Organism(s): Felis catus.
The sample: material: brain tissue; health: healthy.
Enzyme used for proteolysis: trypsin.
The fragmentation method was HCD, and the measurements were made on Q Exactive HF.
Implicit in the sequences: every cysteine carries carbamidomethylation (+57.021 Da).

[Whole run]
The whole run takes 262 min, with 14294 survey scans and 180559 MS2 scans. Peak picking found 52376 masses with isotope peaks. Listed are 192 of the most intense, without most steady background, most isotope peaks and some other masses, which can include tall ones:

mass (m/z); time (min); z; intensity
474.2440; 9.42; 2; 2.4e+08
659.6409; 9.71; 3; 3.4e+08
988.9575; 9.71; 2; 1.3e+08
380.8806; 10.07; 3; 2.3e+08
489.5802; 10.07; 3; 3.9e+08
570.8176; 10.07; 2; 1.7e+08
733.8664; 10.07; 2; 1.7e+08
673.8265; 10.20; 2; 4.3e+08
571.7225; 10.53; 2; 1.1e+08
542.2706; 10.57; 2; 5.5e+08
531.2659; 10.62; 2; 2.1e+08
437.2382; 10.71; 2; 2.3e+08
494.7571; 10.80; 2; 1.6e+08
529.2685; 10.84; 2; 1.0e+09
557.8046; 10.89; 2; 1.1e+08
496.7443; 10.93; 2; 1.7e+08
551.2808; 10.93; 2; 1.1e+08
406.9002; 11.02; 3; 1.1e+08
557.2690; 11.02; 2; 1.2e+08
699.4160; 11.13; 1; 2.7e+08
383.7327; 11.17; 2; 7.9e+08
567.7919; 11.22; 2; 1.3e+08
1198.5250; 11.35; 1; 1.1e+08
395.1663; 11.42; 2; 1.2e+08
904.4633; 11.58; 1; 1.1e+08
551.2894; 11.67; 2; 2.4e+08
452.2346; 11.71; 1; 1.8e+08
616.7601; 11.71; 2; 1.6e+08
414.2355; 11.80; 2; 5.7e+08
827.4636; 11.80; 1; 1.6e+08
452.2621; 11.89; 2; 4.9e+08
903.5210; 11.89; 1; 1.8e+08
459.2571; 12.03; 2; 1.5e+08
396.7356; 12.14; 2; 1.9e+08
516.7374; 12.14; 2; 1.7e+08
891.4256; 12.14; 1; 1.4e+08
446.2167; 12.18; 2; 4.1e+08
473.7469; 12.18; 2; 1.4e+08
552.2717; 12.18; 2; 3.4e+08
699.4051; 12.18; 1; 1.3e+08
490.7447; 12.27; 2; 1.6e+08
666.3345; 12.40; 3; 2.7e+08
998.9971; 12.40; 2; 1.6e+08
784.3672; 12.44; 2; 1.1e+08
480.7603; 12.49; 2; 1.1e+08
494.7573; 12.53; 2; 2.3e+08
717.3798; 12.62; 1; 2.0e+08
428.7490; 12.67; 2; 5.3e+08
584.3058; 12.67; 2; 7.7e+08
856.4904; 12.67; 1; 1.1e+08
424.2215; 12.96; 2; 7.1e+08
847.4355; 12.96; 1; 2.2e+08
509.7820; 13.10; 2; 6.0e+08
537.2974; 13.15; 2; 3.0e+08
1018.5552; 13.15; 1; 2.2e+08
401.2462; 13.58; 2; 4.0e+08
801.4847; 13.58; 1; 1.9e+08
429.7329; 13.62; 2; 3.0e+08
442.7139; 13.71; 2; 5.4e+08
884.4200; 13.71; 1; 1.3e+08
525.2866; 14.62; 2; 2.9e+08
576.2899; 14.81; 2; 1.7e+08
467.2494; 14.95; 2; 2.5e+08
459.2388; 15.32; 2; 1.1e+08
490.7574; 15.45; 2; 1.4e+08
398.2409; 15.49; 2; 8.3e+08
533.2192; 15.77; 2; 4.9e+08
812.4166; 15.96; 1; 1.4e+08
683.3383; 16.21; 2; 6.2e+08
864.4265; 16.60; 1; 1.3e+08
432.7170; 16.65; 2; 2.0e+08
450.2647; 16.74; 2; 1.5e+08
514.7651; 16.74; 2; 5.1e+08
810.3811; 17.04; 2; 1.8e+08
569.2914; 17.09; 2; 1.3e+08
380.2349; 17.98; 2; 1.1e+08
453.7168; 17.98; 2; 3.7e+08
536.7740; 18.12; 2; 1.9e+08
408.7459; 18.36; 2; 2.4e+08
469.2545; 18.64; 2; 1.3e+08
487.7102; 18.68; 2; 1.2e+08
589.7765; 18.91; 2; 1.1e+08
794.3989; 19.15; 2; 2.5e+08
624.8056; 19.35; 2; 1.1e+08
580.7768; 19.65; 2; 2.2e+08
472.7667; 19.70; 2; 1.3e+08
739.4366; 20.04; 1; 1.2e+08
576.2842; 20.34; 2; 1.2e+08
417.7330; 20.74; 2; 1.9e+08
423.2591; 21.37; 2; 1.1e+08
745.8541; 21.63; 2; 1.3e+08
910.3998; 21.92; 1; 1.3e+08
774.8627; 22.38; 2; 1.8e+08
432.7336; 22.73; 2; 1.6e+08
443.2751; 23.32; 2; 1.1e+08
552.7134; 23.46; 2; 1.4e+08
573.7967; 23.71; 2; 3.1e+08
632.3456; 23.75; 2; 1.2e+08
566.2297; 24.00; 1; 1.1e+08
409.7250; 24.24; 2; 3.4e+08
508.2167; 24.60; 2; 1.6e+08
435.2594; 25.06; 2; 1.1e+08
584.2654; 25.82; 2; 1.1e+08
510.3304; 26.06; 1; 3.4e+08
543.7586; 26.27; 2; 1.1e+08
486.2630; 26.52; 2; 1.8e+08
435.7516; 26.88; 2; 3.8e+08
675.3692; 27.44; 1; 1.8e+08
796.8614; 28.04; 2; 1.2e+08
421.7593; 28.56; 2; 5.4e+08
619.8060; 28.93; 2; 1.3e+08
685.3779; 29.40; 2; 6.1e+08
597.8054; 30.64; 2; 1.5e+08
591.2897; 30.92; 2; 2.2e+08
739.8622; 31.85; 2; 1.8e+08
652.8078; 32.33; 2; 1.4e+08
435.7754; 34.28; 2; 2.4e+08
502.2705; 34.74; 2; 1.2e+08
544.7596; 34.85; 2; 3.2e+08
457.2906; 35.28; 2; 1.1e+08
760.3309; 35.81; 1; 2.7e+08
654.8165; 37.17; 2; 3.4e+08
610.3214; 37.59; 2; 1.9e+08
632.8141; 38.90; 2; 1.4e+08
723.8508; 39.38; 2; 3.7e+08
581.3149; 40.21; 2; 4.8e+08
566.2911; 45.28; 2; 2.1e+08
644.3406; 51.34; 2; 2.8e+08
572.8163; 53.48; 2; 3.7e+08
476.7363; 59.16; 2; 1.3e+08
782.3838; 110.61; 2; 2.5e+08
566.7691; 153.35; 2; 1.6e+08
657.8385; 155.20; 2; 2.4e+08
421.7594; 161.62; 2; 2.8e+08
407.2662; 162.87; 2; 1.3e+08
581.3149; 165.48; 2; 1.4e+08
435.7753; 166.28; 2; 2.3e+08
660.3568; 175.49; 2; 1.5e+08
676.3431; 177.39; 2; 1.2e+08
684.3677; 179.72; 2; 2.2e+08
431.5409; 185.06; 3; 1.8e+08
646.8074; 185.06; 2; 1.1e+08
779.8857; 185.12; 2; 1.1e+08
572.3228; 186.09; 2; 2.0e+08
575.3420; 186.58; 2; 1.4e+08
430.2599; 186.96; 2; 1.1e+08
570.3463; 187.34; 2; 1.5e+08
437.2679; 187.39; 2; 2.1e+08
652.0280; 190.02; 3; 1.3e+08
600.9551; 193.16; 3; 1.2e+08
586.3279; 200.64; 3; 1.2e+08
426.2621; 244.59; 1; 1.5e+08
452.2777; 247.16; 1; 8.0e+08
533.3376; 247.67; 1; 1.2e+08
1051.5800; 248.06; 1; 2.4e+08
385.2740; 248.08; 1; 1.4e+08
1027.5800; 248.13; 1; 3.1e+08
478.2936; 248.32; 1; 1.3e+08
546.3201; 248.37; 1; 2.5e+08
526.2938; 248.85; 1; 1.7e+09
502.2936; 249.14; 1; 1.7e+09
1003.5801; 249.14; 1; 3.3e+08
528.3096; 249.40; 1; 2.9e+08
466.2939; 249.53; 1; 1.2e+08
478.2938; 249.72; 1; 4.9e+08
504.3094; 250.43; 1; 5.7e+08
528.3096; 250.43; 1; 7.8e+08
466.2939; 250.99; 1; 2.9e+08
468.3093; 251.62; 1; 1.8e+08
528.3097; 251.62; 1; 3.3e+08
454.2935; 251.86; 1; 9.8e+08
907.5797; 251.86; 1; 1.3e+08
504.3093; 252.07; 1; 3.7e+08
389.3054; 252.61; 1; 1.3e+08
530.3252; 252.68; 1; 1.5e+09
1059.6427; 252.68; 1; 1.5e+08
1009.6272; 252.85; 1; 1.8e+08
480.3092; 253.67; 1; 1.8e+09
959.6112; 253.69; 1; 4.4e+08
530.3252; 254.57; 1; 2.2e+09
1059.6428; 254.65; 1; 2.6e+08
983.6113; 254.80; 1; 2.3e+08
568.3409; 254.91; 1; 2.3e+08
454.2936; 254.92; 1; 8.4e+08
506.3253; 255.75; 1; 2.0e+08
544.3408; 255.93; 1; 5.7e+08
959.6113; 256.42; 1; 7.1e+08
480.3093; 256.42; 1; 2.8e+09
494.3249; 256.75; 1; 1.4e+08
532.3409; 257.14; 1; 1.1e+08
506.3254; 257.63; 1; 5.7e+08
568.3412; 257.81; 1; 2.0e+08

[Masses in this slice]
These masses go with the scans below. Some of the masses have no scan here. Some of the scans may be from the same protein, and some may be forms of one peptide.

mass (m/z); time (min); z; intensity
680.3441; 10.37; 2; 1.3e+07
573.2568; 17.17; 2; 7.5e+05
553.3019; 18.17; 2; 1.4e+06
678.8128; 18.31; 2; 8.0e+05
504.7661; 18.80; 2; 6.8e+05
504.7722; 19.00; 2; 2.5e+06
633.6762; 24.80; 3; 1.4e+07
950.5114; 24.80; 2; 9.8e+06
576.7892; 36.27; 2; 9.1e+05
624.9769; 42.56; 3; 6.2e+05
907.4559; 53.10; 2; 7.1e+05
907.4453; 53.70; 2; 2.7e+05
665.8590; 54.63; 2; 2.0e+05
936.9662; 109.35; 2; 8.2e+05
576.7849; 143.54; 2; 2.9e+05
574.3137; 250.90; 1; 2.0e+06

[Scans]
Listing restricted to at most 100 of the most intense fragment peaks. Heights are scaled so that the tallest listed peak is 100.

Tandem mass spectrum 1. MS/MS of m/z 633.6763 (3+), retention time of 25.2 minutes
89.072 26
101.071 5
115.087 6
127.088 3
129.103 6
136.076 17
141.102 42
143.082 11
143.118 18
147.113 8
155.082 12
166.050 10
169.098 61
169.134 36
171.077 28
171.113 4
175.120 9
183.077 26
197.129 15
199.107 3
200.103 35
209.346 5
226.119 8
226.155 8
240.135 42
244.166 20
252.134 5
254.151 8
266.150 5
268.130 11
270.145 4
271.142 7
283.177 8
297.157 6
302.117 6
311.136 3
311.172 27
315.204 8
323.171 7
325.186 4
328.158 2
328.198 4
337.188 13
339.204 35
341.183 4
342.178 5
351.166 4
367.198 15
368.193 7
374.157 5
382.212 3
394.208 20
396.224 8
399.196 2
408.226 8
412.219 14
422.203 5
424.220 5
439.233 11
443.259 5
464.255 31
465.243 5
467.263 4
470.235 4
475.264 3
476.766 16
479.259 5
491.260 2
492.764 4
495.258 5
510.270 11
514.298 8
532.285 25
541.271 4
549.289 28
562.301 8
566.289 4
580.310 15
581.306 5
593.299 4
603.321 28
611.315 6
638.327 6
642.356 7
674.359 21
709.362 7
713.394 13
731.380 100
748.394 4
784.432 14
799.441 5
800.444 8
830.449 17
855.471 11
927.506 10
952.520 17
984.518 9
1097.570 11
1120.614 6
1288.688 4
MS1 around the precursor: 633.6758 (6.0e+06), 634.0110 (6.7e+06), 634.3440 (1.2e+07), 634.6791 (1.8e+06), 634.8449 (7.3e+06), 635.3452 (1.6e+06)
Top candidate: AQPAAATPAPAPAAAQAQAPK
Confidence: high, 99%
Protein: Large ribosomal subunit protein eL29 (RPL29, A0ABI8A1R0)
Fragment assignments: 147.113 [y(1) +K] | 244.166 [y(2) +P] | 315.204 [y(3) +A] | 443.259 [y(4) +Q] | 514.298 [y(5) +A] | 642.356 [y(6) +Q] | 713.394 [y(7) +A] | 784.432 [y(8) +A] | 855.471 [y(9) +A] | 952.520 [y(10) +P] | 476.766 [y(10)++] | 1120.614 [y(12) +PA] | 1288.688 [y(14) +PA] | 200.103 [b(2) +AQ] | 297.157 [b(3) +P] | 368.193 [b(4) +A] | 439.233 [b(5) +A] | 510.270 [b(6) +A] | 611.315 [b(7) +T] | 129.103 [y(1)-H2O] | 226.155 [y(2)-H2O] | 183.077 [b(2)-NH3] | 351.166 [b(4)-NH3] | 422.203 [b(5)-NH3] | 593.299 [b(7)-H2O] | 1097.570 [b(13)-H2O] | 240.135 [internal PAA] | 252.134 [internal ATP-H2O] | 266.150 [internal PAP] | 270.145 [internal ATP] | 271.142 [internal AAQ] | 311.172 [internal PAAA] | 337.188 [internal PAPA] | 341.183 [internal AATP] | 342.178 [internal AAAQ] | 367.198 [internal TPAP] | 408.226 [internal PAPAA] | 412.219 [internal PAAAT] | 479.259 [internal PAPAAA] | 101.071 [immonium Q]

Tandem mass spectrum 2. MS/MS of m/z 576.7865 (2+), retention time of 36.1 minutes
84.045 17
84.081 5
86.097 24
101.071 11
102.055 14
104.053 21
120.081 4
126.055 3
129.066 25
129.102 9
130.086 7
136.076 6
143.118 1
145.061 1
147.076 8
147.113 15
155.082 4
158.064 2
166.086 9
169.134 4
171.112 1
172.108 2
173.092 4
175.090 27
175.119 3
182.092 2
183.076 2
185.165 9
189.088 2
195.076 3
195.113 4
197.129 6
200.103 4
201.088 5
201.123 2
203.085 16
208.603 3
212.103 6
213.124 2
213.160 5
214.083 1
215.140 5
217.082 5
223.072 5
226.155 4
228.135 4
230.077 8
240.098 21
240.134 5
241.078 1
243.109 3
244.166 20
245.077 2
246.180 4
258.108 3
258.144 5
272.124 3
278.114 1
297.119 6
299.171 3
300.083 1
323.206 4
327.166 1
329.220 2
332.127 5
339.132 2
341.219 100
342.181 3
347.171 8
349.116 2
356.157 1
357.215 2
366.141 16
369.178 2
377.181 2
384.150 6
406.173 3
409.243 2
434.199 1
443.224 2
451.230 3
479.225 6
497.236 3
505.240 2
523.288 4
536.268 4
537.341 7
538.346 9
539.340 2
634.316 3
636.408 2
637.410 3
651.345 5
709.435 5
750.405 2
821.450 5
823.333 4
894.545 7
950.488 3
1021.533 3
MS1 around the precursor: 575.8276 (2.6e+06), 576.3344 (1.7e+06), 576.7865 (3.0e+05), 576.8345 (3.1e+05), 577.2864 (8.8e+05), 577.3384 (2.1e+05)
Top candidate: MAEAVQNYVK
Confidence: high, 99%
Protein: thioredoxin-disulfide reductase (NADPH) (TXNRD2, A0ABI7ZIH2)
Fragment assignments: 147.113 [y(1) +K] | 246.180 [y(2) +V] | 409.243 [y(3) +Y] | 523.288 [y(4) +N] | 651.345 [y(5) +Q] | 750.405 [y(6) +V] | 821.450 [y(7) +A] | 950.488 [y(8) +E] | 1021.533 [y(9) +A] | 203.085 [b(2) +MA] | 332.127 [b(3) +E] | 129.102 [y(1)-H2O] | 130.086 [y(1)-NH3] | 634.316 [y(5)-NH3] | 175.090 [a(2)] | 84.045 [immonium E-H2O] | 84.081 [immonium K-NH3] | 101.071 [immonium Q] | 102.055 [immonium E] | 104.053 [immonium M] | 136.076 [immonium Y]

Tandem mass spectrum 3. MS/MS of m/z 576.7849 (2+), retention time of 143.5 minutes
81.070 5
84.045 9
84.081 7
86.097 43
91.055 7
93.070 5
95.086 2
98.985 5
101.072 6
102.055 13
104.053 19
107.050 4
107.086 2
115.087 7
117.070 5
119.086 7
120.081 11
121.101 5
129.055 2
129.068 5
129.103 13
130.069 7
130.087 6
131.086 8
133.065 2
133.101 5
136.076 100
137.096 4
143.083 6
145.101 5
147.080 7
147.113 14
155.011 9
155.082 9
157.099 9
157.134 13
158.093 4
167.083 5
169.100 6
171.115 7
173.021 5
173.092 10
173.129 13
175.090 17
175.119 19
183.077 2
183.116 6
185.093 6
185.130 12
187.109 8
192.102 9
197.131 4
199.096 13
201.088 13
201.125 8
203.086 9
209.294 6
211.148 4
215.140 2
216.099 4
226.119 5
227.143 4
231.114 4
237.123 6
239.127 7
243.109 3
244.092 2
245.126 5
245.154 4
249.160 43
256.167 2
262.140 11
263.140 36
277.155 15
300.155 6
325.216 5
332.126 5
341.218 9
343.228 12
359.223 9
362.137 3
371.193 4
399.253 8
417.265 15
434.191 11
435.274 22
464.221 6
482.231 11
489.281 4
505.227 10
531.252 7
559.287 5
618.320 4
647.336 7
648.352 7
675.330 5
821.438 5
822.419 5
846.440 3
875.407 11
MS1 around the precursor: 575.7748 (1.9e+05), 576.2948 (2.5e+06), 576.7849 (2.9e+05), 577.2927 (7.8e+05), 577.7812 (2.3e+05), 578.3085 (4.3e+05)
Top candidate: MAEAVQNYVK
Confidence: very low, 35%
Not ruled out: YLAEVAAGDDK selected as M+1, very low, 25%
Protein: thioredoxin-disulfide reductase (NADPH) (TXNRD2, A0ABI7ZIH2), if the peptide is right
Fragment assignments (best match): 147.113 [y(1) +K] | 821.438 [y(7)] | 203.086 [b(2) +MA] | 332.126 [b(3) +E] | 129.103 [y(1)-H2O] | 130.087 [y(1)-NH3] | 175.090 [a(2)] | 84.045 [immonium E-H2O] | 84.081 [immonium K-NH3] | 101.072 [immonium Q] | 102.055 [immonium E] | 104.053 [immonium M] | 136.076 [immonium Y]

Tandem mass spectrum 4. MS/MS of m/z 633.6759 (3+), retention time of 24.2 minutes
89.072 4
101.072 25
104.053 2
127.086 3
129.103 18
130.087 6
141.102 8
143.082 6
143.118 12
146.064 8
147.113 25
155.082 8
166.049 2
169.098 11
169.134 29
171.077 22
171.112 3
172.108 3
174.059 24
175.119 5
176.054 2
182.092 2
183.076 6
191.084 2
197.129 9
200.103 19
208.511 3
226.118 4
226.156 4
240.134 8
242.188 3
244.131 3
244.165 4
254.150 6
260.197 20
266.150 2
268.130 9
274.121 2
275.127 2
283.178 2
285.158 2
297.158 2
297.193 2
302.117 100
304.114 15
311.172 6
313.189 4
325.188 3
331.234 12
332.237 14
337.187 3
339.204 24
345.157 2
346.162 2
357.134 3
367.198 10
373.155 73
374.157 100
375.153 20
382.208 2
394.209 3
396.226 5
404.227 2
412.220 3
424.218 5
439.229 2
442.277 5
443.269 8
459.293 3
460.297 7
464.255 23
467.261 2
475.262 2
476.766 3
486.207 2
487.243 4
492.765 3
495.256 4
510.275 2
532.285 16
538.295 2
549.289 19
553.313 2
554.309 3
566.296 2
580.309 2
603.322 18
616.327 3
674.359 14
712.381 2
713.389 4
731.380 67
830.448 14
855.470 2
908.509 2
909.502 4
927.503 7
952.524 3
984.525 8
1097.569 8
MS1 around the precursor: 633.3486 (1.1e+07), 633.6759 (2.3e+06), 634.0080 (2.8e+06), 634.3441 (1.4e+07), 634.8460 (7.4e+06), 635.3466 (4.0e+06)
Same precursor as scan 1. The peaks in common include scan 1's b(6), y(1), y(2), y(4), y(7), y(9), y(10) and y(10)++.
Top candidate: AQPAAATPAPAPAAAQAQAPK
Confidence: fairly high, 90%
Protein: Large ribosomal subunit protein eL29 (RPL29, A0ABI8A1R0)
Fragment assignments: 147.113 [y(1) +K] | 244.165 [y(2) +P] | 443.269 [y(4) +QA] | 713.389 [y(7) +AQA] | 855.470 [y(9) +AA] | 952.524 [y(10) +P] | 476.766 [y(10)++] | 200.103 [b(2) +AQ] | 297.158 [b(3) +P] | 439.229 [b(5) +AA] | 510.275 [b(6) +A] | 129.103 [y(1)-H2O] | 130.087 [y(1)-NH3] | 226.156 [y(2)-H2O] | 297.193 [y(3)-H2O] | 182.092 [b(2)-H2O] | 183.076 [b(2)-NH3] | 1097.569 [b(13)-H2O] | 172.108 [a(2)] | 101.072 [immonium Q]

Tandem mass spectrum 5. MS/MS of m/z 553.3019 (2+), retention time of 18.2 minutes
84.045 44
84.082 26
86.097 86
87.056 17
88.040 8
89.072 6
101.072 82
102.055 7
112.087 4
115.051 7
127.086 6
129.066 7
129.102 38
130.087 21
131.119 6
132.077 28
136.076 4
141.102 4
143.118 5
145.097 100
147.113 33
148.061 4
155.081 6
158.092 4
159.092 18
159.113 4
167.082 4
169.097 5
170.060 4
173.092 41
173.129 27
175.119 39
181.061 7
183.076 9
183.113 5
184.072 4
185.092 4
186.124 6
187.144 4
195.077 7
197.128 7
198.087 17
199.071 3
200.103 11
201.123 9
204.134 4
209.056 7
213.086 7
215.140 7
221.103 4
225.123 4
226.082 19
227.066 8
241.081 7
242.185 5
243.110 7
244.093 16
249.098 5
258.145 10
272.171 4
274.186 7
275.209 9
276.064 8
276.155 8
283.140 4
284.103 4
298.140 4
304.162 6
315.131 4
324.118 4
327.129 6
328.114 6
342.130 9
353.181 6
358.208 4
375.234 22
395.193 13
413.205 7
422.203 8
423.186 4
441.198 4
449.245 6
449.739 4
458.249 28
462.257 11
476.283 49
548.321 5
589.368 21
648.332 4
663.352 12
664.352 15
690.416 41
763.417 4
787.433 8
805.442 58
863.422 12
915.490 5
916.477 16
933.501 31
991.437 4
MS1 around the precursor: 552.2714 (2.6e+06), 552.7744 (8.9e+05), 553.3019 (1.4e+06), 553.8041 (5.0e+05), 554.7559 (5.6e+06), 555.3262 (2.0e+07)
Top candidate: TAQDTLTTVR
Confidence: high, 99%
Protein: Apolipoprotein C-III (APOC3, A0ABI7YC48)
Fragment assignments: 175.119 [y(1) +R] | 274.186 [y(2) +V] | 375.234 [y(3) +T] | 476.283 [y(4) +T] | 589.368 [y(5) +L] | 690.416 [y(6) +T] | 805.442 [y(7) +D] | 933.501 [y(8) +Q] | 173.092 [b(2) +TA] | 158.092 [y(1)-NH3] | 358.208 [y(3)-NH3] | 787.433 [y(7)-H2O] | 915.490 [y(8)-H2O] | 916.477 [y(8)-NH3] | 458.249 [y(8)-H2O++] | 155.081 [b(2)-H2O] | 283.140 [b(3)-H2O] | 145.097 [a(2)] | 173.129 [internal TV-CO] | 183.113 [internal TV-H2O] | 187.144 [internal TL-CO] | 197.128 [internal TL-H2O] | 200.103 [internal AQ] | 201.123 [internal TV] | 215.140 [internal TL] | 244.093 [internal QD] | 315.131 [internal AQD] | 84.045 [immonium Q-NH3] | 86.097 [immonium L/I] | 88.040 [immonium D] | 101.072 [immonium Q] | 112.087 [immonium R-NH3]

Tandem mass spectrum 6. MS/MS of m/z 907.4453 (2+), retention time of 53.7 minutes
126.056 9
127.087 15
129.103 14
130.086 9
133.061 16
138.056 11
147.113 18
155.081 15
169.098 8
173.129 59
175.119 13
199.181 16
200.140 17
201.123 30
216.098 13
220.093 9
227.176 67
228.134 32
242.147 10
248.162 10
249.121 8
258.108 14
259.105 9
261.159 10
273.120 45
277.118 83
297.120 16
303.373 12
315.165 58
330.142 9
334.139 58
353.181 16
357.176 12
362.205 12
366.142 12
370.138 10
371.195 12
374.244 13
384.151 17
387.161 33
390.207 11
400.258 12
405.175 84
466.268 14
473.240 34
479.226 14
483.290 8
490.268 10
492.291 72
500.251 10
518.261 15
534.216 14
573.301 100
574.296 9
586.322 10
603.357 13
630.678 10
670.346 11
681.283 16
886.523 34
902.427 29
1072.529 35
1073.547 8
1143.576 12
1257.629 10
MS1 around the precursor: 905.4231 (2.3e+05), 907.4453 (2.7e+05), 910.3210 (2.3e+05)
Top candidate: SLNLENAGINTNPNSQK
Confidence: fairly high, 90%
Protein: thioredoxin-disulfide reductase (NADPH) (TXNRD2, A0ABI7ZIH2)
Fragment assignments: 147.113 [y(1) +K] | 362.205 [y(3) +SQ] | 573.301 [y(5) +PN] | 902.427 [y(8) +NTN] | 1072.529 [y(10) +GI] | 1143.576 [y(11) +A] | 1257.629 [y(12) +N] | 201.123 [b(2) +SL] | 315.165 [b(3) +N] | 129.103 [y(1)-H2O] | 130.086 [y(1)-NH3] | 173.129 [a(2)] | 330.142 [internal NTN] | 357.176 [internal NLE]

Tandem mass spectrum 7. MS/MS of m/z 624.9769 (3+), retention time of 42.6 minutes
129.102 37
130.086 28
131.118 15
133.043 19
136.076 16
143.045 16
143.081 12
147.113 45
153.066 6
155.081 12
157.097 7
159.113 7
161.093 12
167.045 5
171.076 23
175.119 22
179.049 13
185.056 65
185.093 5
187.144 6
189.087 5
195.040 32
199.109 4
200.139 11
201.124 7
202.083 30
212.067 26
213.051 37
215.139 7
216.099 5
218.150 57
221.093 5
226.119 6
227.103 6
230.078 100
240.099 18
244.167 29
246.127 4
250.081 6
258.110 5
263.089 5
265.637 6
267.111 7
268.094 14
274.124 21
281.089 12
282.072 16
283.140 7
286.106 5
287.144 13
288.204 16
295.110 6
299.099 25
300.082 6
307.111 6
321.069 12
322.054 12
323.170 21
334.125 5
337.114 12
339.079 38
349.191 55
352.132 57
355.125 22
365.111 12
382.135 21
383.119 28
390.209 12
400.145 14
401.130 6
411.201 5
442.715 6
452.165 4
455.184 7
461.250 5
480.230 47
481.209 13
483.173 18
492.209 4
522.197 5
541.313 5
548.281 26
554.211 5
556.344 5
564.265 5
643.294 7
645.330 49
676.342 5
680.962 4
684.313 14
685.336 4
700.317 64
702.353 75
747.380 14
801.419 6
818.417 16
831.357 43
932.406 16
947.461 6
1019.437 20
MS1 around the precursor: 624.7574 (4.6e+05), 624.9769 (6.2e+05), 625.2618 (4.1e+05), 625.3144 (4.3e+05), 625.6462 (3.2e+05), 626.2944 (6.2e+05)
Top candidate: IGPQQCISTSVGPSASQR
Confidence: fairly high, 90%
Protein: RAB2B, member RAS oncogene family (RAB2B, A0ABI7XNP4)
Fragment assignments: 175.119 [y(1) +R] | 390.209 [y(3) +SQ] | 461.250 [y(4) +A] | 548.281 [y(5) +S] | 645.330 [y(6) +P] | 323.170 [y(6)++] | 702.353 [y(7) +G] | 801.419 [y(8) +V] | 684.313 [b(6)] | 265.637 [y(5)-H2O++] | 133.043 [immonium C(cam)]

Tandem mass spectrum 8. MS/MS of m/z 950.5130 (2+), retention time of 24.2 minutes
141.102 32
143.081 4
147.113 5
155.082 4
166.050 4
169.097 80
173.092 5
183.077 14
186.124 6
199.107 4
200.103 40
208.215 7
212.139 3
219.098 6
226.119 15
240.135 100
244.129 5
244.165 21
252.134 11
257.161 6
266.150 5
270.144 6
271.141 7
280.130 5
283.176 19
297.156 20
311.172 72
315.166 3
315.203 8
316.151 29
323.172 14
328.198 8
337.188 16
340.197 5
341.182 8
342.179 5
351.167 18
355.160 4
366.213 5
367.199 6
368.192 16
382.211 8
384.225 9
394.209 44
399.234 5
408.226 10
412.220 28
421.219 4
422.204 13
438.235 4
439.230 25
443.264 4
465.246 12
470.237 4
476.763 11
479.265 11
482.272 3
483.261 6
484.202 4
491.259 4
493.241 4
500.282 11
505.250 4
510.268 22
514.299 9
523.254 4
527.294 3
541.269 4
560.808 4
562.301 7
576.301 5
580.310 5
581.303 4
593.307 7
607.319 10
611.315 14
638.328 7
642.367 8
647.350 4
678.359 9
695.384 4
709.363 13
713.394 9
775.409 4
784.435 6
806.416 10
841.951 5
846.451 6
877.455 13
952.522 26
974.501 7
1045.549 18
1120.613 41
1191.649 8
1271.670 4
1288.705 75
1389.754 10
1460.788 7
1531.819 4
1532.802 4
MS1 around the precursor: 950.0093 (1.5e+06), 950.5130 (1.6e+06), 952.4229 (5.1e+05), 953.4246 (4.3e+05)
Top candidate: AQPAAATPAPAPAAAQAQAPK selected as M+1
Confidence: high, 99%
Protein: Large ribosomal subunit protein eL29 (RPL29, A0ABI8A1R0)
Fragment assignments: 147.113 [y(1) +K] | 244.165 [y(2) +P] | 315.203 [y(3) +A] | 443.264 [y(4) +Q] | 514.299 [y(5) +A] | 713.394 [y(7) +AQ] | 784.435 [y(8) +A] | 952.522 [y(10) +PA] | 476.763 [y(10)++] | 1120.613 [y(12) +PA] | 560.808 [y(12)++] | 1191.649 [y(13) +A] | 1288.705 [y(14) +P] | 1389.754 [y(15) +T] | 695.384 [y(15)++] | 1460.788 [y(16) +A] | 1531.819 [y(17) +A] | 200.103 [b(2) +AQ] | 297.156 [b(3) +P] | 368.192 [b(4) +A] | 439.230 [b(5) +A] | 510.268 [b(6) +A] | 611.315 [b(7) +T] | 1271.670 [y(14)-NH3] | 841.951 [y(19)-NH3++] | 183.077 [b(2)-NH3] | 280.130 [b(3)-NH3] | 351.167 [b(4)-NH3] | 421.219 [b(5)-H2O] | 422.204 [b(5)-NH3] | 493.241 [b(6)-NH3] | 593.307 [b(7)-H2O] | 340.197 [a(4)] | 482.272 [a(6)] | 226.119 [internal AAT-H2O] | 240.135 [internal PAA] | 244.129 [internal AAT] | 252.134 [internal ATP-H2O] | 266.150 [internal PAP] | 270.144 [internal ATP] | 271.141 [internal AAQ] | 311.172 [internal PAAA] | 315.166 [internal AAAT] | 337.188 [internal PAPA] | 341.182 [internal AATP] | 342.179 [internal AAAQ] | 367.199 [internal TPAP] | 408.226 [internal PAPAA] | 412.220 [internal PAAAT] | 479.265 [internal PAPAAA]

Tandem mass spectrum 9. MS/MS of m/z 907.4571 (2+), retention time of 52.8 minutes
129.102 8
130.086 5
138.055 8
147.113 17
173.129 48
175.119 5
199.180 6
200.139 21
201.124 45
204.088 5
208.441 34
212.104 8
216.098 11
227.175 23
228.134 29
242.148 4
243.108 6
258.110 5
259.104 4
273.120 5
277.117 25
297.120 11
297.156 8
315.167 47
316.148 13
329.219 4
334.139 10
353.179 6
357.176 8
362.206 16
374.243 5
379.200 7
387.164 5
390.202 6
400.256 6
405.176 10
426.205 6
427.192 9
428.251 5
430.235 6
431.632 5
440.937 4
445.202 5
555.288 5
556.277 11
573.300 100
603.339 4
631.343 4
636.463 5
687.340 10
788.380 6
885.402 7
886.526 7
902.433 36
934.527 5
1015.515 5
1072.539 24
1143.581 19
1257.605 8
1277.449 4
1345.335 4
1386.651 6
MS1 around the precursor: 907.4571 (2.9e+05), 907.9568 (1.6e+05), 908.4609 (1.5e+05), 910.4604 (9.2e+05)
Same precursor as scan 6. The peaks in common include scan 6's b(3), y(1), y(3), y(5), y(8), y(10), y(11) and y(12).
Top candidate: SLNLENAGINTNPNSQK
Confidence: high, 99%
Protein: thioredoxin-disulfide reductase (NADPH) (TXNRD2, A0ABI7ZIH2)
Fragment assignments: 147.113 [y(1) +K] | 362.206 [y(3) +SQ] | 573.300 [y(5) +PN] | 687.340 [y(6) +N] | 788.380 [y(7) +T] | 902.433 [y(8) +N] | 1015.515 [y(9) +I] | 1072.539 [y(10) +G] | 1143.581 [y(11) +A] | 1257.605 [y(12) +N] | 1386.651 [y(13) +E] | 201.124 [b(2) +SL] | 315.167 [b(3) +N] | 428.251 [b(4) +L] | 129.102 [y(1)-H2O] | 130.086 [y(1)-NH3] | 555.288 [y(5)-H2O] | 556.277 [y(5)-NH3] | 885.402 [y(8)-NH3] | 297.156 [b(3)-H2O] | 173.129 [a(2)] | 400.256 [a(4)] | 200.139 [internal LN-CO] | 212.104 [internal NP] | 216.098 [internal NT] | 228.134 [internal LN] | 242.148 [internal AGI] | 243.108 [internal NAG] | 357.176 [internal NLE] | 427.192 [internal NTNP]

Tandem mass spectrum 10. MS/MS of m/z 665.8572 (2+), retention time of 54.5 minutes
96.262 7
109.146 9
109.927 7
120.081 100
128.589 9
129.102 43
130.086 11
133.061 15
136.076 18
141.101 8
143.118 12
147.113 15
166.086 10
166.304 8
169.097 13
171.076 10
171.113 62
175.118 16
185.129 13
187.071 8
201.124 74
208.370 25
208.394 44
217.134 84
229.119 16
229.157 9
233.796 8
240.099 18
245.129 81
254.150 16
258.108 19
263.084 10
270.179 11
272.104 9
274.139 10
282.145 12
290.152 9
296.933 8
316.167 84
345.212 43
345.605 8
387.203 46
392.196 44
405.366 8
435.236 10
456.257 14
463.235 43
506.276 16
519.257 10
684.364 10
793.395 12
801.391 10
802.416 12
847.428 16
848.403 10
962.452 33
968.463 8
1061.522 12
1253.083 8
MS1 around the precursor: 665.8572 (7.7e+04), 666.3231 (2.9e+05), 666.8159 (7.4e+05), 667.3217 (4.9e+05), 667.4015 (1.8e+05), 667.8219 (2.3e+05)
Top candidate: VAVVDYVEPSPR
Confidence: high, 99%
Protein: thioredoxin-disulfide reductase (NADPH) (TXNRD2, A0ABI7ZIH2)
Fragment assignments: 175.118 [y(1) +R] | 456.257 [y(4) +PSP] | 684.364 [y(6) +VE] | 847.428 [y(7) +Y] | 962.452 [y(8) +D] | 1061.522 [y(9) +V] | 171.113 [b(2) +VA] | 270.179 [b(3) +V] | 143.118 [a(2)] | 136.076 [immonium Y]

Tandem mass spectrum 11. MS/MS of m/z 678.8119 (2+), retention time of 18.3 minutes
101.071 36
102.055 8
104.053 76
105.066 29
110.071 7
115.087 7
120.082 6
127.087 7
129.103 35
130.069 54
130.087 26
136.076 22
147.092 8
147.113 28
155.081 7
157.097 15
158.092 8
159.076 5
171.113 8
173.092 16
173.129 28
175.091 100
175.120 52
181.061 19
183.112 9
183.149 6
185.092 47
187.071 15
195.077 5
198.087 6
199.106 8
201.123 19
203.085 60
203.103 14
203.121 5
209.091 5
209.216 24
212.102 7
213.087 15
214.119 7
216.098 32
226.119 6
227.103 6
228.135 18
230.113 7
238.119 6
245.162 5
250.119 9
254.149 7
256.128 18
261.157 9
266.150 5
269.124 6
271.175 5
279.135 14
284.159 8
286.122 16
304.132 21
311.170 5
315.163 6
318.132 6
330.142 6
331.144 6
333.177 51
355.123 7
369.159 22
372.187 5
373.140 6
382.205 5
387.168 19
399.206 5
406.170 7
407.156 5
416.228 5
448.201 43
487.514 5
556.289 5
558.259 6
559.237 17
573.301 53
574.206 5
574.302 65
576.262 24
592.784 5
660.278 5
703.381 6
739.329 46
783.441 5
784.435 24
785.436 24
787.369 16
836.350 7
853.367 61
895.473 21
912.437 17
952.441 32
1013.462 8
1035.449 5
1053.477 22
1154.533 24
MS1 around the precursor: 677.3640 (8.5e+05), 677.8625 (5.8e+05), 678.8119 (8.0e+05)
Top candidate: MATTVNYQDGEK
Confidence: high, 99%
Protein: Sushi domain-containing protein (CFH, A0ABI7ZF47)
Fragment assignments: 147.113 [y(1) +K] | 333.177 [y(3) +GE] | 448.201 [y(4) +D] | 576.262 [y(5) +Q] | 739.329 [y(6) +Y] | 853.367 [y(7) +N] | 952.441 [y(8) +V] | 1053.477 [y(9) +T] | 1154.533 [y(10) +T] | 203.085 [b(2) +MA] | 304.132 [b(3) +T] | 129.103 [y(1)-H2O] | 130.087 [y(1)-NH3] | 315.163 [y(3)-H2O] | 558.259 [y(5)-H2O] | 559.237 [y(5)-NH3] | 836.350 [y(7)-NH3] | 286.122 [b(3)-H2O] | 387.168 [b(4)-H2O] | 175.091 [a(2)] | 406.170 [internal NYQ] | 407.156 [internal YQD] | 101.071 [immonium Q] | 102.055 [immonium E] | 104.053 [immonium M] | 136.076 [immonium Y]

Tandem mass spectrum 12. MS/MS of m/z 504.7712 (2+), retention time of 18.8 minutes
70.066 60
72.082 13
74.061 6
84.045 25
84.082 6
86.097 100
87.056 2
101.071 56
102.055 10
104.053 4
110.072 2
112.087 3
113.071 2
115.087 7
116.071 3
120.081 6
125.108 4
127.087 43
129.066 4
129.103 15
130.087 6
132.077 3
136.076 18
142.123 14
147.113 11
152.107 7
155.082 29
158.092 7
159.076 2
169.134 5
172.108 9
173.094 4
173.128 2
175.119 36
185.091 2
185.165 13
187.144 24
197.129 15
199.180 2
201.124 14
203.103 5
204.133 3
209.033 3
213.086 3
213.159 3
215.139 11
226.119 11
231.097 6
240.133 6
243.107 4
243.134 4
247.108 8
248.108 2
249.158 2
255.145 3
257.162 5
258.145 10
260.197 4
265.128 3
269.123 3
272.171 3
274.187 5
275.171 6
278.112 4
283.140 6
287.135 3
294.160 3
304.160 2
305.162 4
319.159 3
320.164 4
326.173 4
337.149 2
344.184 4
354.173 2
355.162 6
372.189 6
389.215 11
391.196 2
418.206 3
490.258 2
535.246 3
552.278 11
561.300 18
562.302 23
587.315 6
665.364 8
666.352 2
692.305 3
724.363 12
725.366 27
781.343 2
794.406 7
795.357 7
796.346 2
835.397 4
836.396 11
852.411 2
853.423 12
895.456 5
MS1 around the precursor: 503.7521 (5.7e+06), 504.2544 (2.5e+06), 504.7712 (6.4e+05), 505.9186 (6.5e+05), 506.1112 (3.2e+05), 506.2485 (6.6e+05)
Top candidate: LTELYNQK
Confidence: high, 99%
Protein: Enoyl reductase (ER) domain-containing protein (VAT1L, A0ABI7WPC2)
Fragment assignments: 147.113 [y(1) +K] | 275.171 [y(2) +Q] | 389.215 [y(3) +N] | 552.278 [y(4) +Y] | 665.364 [y(5) +L] | 794.406 [y(6) +E] | 895.456 [y(7) +T] | 215.139 [b(2) +LT] | 344.184 [b(3) +E] | 129.103 [y(1)-H2O] | 130.087 [y(1)-NH3] | 257.162 [y(2)-H2O] | 258.145 [y(2)-NH3] | 372.189 [y(3)-NH3] | 197.129 [b(2)-H2O] | 326.173 [b(3)-H2O] | 187.144 [a(2)] | 391.196 [internal LYN] | 74.061 [immonium T] | 84.045 [immonium E-H2O] | 84.082 [immonium K-NH3] | 86.097 [immonium L/I] | 87.056 [immonium N] | 101.071 [immonium Q] | 102.055 [immonium E] | 136.076 [immonium Y]

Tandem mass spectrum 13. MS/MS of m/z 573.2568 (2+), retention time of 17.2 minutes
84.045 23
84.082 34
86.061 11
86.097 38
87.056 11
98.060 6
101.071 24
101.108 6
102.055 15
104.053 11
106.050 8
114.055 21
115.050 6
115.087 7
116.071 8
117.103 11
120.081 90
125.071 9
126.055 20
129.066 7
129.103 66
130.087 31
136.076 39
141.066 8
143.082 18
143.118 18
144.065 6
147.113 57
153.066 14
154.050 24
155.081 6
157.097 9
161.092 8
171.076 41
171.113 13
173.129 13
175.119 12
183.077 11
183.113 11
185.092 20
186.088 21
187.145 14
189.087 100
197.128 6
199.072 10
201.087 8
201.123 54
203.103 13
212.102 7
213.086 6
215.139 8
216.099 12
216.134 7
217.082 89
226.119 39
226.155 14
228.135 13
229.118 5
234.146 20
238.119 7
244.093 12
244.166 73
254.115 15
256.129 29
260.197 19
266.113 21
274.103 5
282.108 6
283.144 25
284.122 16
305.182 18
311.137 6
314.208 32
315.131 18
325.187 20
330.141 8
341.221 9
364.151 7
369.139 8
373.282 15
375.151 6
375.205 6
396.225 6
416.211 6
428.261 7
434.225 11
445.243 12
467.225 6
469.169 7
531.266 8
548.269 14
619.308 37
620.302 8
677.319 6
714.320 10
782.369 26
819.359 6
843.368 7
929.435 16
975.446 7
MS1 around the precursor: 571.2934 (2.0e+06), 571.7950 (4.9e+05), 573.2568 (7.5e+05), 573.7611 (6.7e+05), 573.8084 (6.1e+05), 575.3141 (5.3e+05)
Top candidate: SEFYANEASK
Confidence: high, 99%
Protein: Acyl-CoA thioesterase 2 (LOC101092274, A0ABI8A1C5)
Fragment assignments: 147.113 [y(1) +K] | 234.146 [y(2) +S] | 305.182 [y(3) +A] | 434.225 [y(4) +E] | 548.269 [y(5) +N] | 619.308 [y(6) +A] | 782.369 [y(7) +Y] | 929.435 [y(8) +F] | 217.082 [b(2) +SE] | 364.151 [b(3) +F] | 129.103 [y(1)-H2O] | 130.087 [y(1)-NH3] | 216.134 [y(2)-H2O] | 416.211 [y(4)-H2O] | 199.072 [b(2)-H2O] | 189.087 [a(2)] | 315.131 [internal ANE] | 84.045 [immonium E-H2O] | 84.082 [immonium K-NH3] | 87.056 [immonium N] | 101.108 [immonium K] | 102.055 [immonium E] | 120.081 [immonium F] | 136.076 [immonium Y]

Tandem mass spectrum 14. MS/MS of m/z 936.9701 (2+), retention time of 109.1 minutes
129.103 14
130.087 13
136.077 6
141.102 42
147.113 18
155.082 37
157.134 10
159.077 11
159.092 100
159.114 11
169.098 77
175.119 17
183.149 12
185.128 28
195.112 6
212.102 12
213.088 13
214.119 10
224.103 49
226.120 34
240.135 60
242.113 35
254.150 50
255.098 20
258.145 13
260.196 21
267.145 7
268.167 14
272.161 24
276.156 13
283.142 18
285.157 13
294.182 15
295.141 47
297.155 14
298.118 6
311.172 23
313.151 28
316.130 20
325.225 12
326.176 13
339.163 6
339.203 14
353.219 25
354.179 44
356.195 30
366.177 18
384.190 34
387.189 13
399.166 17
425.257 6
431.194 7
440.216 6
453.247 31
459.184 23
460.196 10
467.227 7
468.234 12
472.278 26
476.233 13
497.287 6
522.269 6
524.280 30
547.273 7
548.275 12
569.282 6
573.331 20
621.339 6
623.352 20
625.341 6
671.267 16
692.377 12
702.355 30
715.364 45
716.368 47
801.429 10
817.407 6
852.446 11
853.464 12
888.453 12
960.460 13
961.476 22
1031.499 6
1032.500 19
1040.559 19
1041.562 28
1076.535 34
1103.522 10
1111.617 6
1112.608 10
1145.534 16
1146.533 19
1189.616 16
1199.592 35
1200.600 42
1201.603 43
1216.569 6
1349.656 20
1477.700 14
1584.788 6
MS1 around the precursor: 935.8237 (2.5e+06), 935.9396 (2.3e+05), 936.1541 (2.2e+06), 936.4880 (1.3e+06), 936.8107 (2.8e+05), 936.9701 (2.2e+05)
The same neutral mass as scan 7, in a different charge state, but 66 min later. Recurring here: that scan's y(1), y(5), y(7) and y(8).
Top candidate: IGPQQCISTSVGPSASQR
Confidence: fairly high, 90%
Protein: RAB2B, member RAS oncogene family (RAB2B, A0ABI7XNP4)
Fragment assignments: 175.119 [y(1) +R] | 548.275 [y(5)] | 702.355 [y(7) +GP] | 801.429 [y(8) +V] | 888.453 [y(9) +S] | 1076.535 [y(11) +ST] | 1189.616 [y(12) +I] | 1349.656 [y(13) +C] | 1477.700 [y(14) +Q] | 268.167 [b(3) +IGP] | 524.280 [b(5) +QQ]

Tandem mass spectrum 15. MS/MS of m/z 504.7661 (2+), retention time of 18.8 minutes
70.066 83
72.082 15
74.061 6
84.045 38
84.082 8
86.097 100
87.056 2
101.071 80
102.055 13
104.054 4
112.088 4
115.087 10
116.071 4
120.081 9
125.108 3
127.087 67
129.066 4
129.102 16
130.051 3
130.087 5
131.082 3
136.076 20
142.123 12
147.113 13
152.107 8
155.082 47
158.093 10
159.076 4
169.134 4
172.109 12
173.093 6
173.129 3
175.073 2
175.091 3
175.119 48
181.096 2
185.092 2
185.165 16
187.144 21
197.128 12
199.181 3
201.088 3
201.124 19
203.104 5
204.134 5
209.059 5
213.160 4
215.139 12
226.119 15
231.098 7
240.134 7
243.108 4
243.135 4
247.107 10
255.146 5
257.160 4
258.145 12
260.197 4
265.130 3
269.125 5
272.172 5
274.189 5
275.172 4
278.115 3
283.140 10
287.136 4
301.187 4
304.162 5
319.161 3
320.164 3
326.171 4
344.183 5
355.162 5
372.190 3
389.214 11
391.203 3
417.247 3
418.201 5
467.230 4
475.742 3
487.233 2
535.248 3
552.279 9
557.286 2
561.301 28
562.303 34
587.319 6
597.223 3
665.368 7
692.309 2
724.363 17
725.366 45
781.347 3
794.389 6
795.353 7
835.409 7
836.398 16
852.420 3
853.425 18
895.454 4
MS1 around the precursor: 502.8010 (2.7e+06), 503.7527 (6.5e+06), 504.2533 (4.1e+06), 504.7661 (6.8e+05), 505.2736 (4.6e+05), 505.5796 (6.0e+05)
The same precursor as scan 12 and at about the same time. Recurring here: scan 12's b(2), b(3), y(1), y(2), y(3), y(4), y(5) and y(7).
Top candidate: LTELYNQK
Confidence: fairly high, 90%
Protein: Enoyl reductase (ER) domain-containing protein (VAT1L, A0ABI7WPC2)
Fragment assignments: 147.113 [y(1) +K] | 275.172 [y(2) +Q] | 389.214 [y(3) +N] | 552.279 [y(4) +Y] | 665.368 [y(5) +L] | 895.454 [y(7) +TE] | 215.139 [b(2) +LT] | 344.183 [b(3) +E] | 129.102 [y(1)-H2O] | 130.087 [y(1)-NH3] | 257.160 [y(2)-H2O] | 258.145 [y(2)-NH3] | 372.190 [y(3)-NH3] | 535.248 [y(4)-NH3] | 197.128 [b(2)-H2O] | 326.171 [b(3)-H2O] | 187.144 [a(2)] | 74.061 [immonium T] | 84.045 [immonium E-H2O] | 84.082 [immonium K-NH3] | 86.097 [immonium L/I] | 87.056 [immonium N] | 101.071 [immonium Q] | 102.055 [immonium E] | 136.076 [immonium Y]

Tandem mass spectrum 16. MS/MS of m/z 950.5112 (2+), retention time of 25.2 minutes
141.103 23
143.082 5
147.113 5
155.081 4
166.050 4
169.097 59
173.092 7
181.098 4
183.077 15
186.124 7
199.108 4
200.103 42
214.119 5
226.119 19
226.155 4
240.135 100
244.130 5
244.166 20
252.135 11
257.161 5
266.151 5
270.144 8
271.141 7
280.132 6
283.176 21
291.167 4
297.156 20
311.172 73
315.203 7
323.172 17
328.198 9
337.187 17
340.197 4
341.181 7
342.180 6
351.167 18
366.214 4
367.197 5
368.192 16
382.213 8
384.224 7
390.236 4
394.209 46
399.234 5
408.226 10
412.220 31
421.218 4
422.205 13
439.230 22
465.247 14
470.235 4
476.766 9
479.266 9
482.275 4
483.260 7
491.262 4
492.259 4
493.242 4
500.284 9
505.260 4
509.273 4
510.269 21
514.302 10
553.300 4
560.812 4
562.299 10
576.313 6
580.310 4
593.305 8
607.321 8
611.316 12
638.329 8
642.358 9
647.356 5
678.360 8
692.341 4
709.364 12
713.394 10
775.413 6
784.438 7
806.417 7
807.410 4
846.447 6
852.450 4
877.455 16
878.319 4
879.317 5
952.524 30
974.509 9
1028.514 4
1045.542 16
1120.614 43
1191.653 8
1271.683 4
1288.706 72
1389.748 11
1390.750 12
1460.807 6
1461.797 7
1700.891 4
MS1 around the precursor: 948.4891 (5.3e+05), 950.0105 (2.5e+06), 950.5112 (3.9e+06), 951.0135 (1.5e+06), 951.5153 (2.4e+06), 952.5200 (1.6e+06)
Top candidate: AQPAAATPAPAPAAAQAQAPK selected as M+1
Confidence: high, 99%
Protein: Large ribosomal subunit protein eL29 (RPL29, A0ABI8A1R0)
Fragment assignments: 147.113 [y(1) +K] | 244.166 [y(2) +P] | 315.203 [y(3) +A] | 514.302 [y(5) +AQ] | 642.358 [y(6) +Q] | 713.394 [y(7) +A] | 784.438 [y(8) +A] | 952.524 [y(10) +PA] | 476.766 [y(10)++] | 1120.614 [y(12) +PA] | 560.812 [y(12)++] | 1191.653 [y(13) +A] | 1288.706 [y(14) +P] | 1389.748 [y(15) +T] | 200.103 [b(2) +AQ] | 297.156 [b(3) +P] | 368.192 [b(4) +A] | 439.230 [b(5) +A] | 510.269 [b(6) +A] | 611.316 [b(7) +T] | 226.155 [y(2)-H2O] | 1271.683 [y(14)-NH3] | 183.077 [b(2)-NH3] | 280.132 [b(3)-NH3] | 351.167 [b(4)-NH3] | 421.218 [b(5)-H2O] | 422.205 [b(5)-NH3] | 492.259 [b(6)-H2O] | 493.242 [b(6)-NH3] | 593.305 [b(7)-H2O] | 340.197 [a(4)] | 482.275 [a(6)] | 214.119 [internal AAA] | 226.119 [internal AAT-H2O] | 240.135 [internal PAA] | 244.130 [internal AAT] | 252.135 [internal ATP-H2O] | 266.151 [internal PAP] | 270.144 [internal ATP] | 271.141 [internal AAQ] | 311.172 [internal PAAA] | 337.187 [internal PAPA] | 341.181 [internal AATP] | 342.180 [internal AAAQ] | 367.197 [internal TPAP] | 408.226 [internal PAPAA] | 412.220 [internal PAAAT] | 479.266 [internal PAPAAA] | 509.273 [internal PAAATP] | 1390.750 [y(15) iso1]

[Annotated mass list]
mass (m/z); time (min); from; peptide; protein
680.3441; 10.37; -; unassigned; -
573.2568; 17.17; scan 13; SEFYANEASK; Acyl-CoA thioesterase 2 (A0ABI8A1C5)
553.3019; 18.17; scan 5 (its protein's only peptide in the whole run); TAQDTLTTVR; APOC3 (rests on one peptide)
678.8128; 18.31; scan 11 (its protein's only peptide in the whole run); MATTVNYQDGEK; CFH (rests on one peptide)
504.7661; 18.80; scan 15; LTELYNQK; VAT1L
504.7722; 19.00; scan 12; LTELYNQK; VAT1L
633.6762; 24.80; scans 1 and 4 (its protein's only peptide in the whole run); AQPAAATPAPAPAAAQAQAPK; RPL29 (rests on one peptide)
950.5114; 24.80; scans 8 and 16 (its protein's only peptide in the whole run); AQPAAATPAPAPAAAQAQAPK selected as M+1; RPL29 (rests on one peptide)
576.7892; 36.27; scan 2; MAEAVQNYVK; TXNRD2
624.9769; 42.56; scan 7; IGPQQCISTSVGPSASQR; RAB2B
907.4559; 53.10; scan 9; SLNLENAGINTNPNSQK; TXNRD2
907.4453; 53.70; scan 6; SLNLENAGINTNPNSQK; TXNRD2
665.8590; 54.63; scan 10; VAVVDYVEPSPR; TXNRD2
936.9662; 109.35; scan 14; IGPQQCISTSVGPSASQR; RAB2B
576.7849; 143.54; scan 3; MAEAVQNYVK (only a guess); TXNRD2, if the peptide is right
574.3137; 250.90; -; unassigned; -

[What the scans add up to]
- Scans 2, 6, 9 and 10: 3 peptides of thioredoxin-disulfide reductase (NADPH) (TXNRD2, A0ABI7ZIH2). These scans cover residues 67-78, 130-139 and 326-342 of its 504 residues. Scan 3 may belong here too.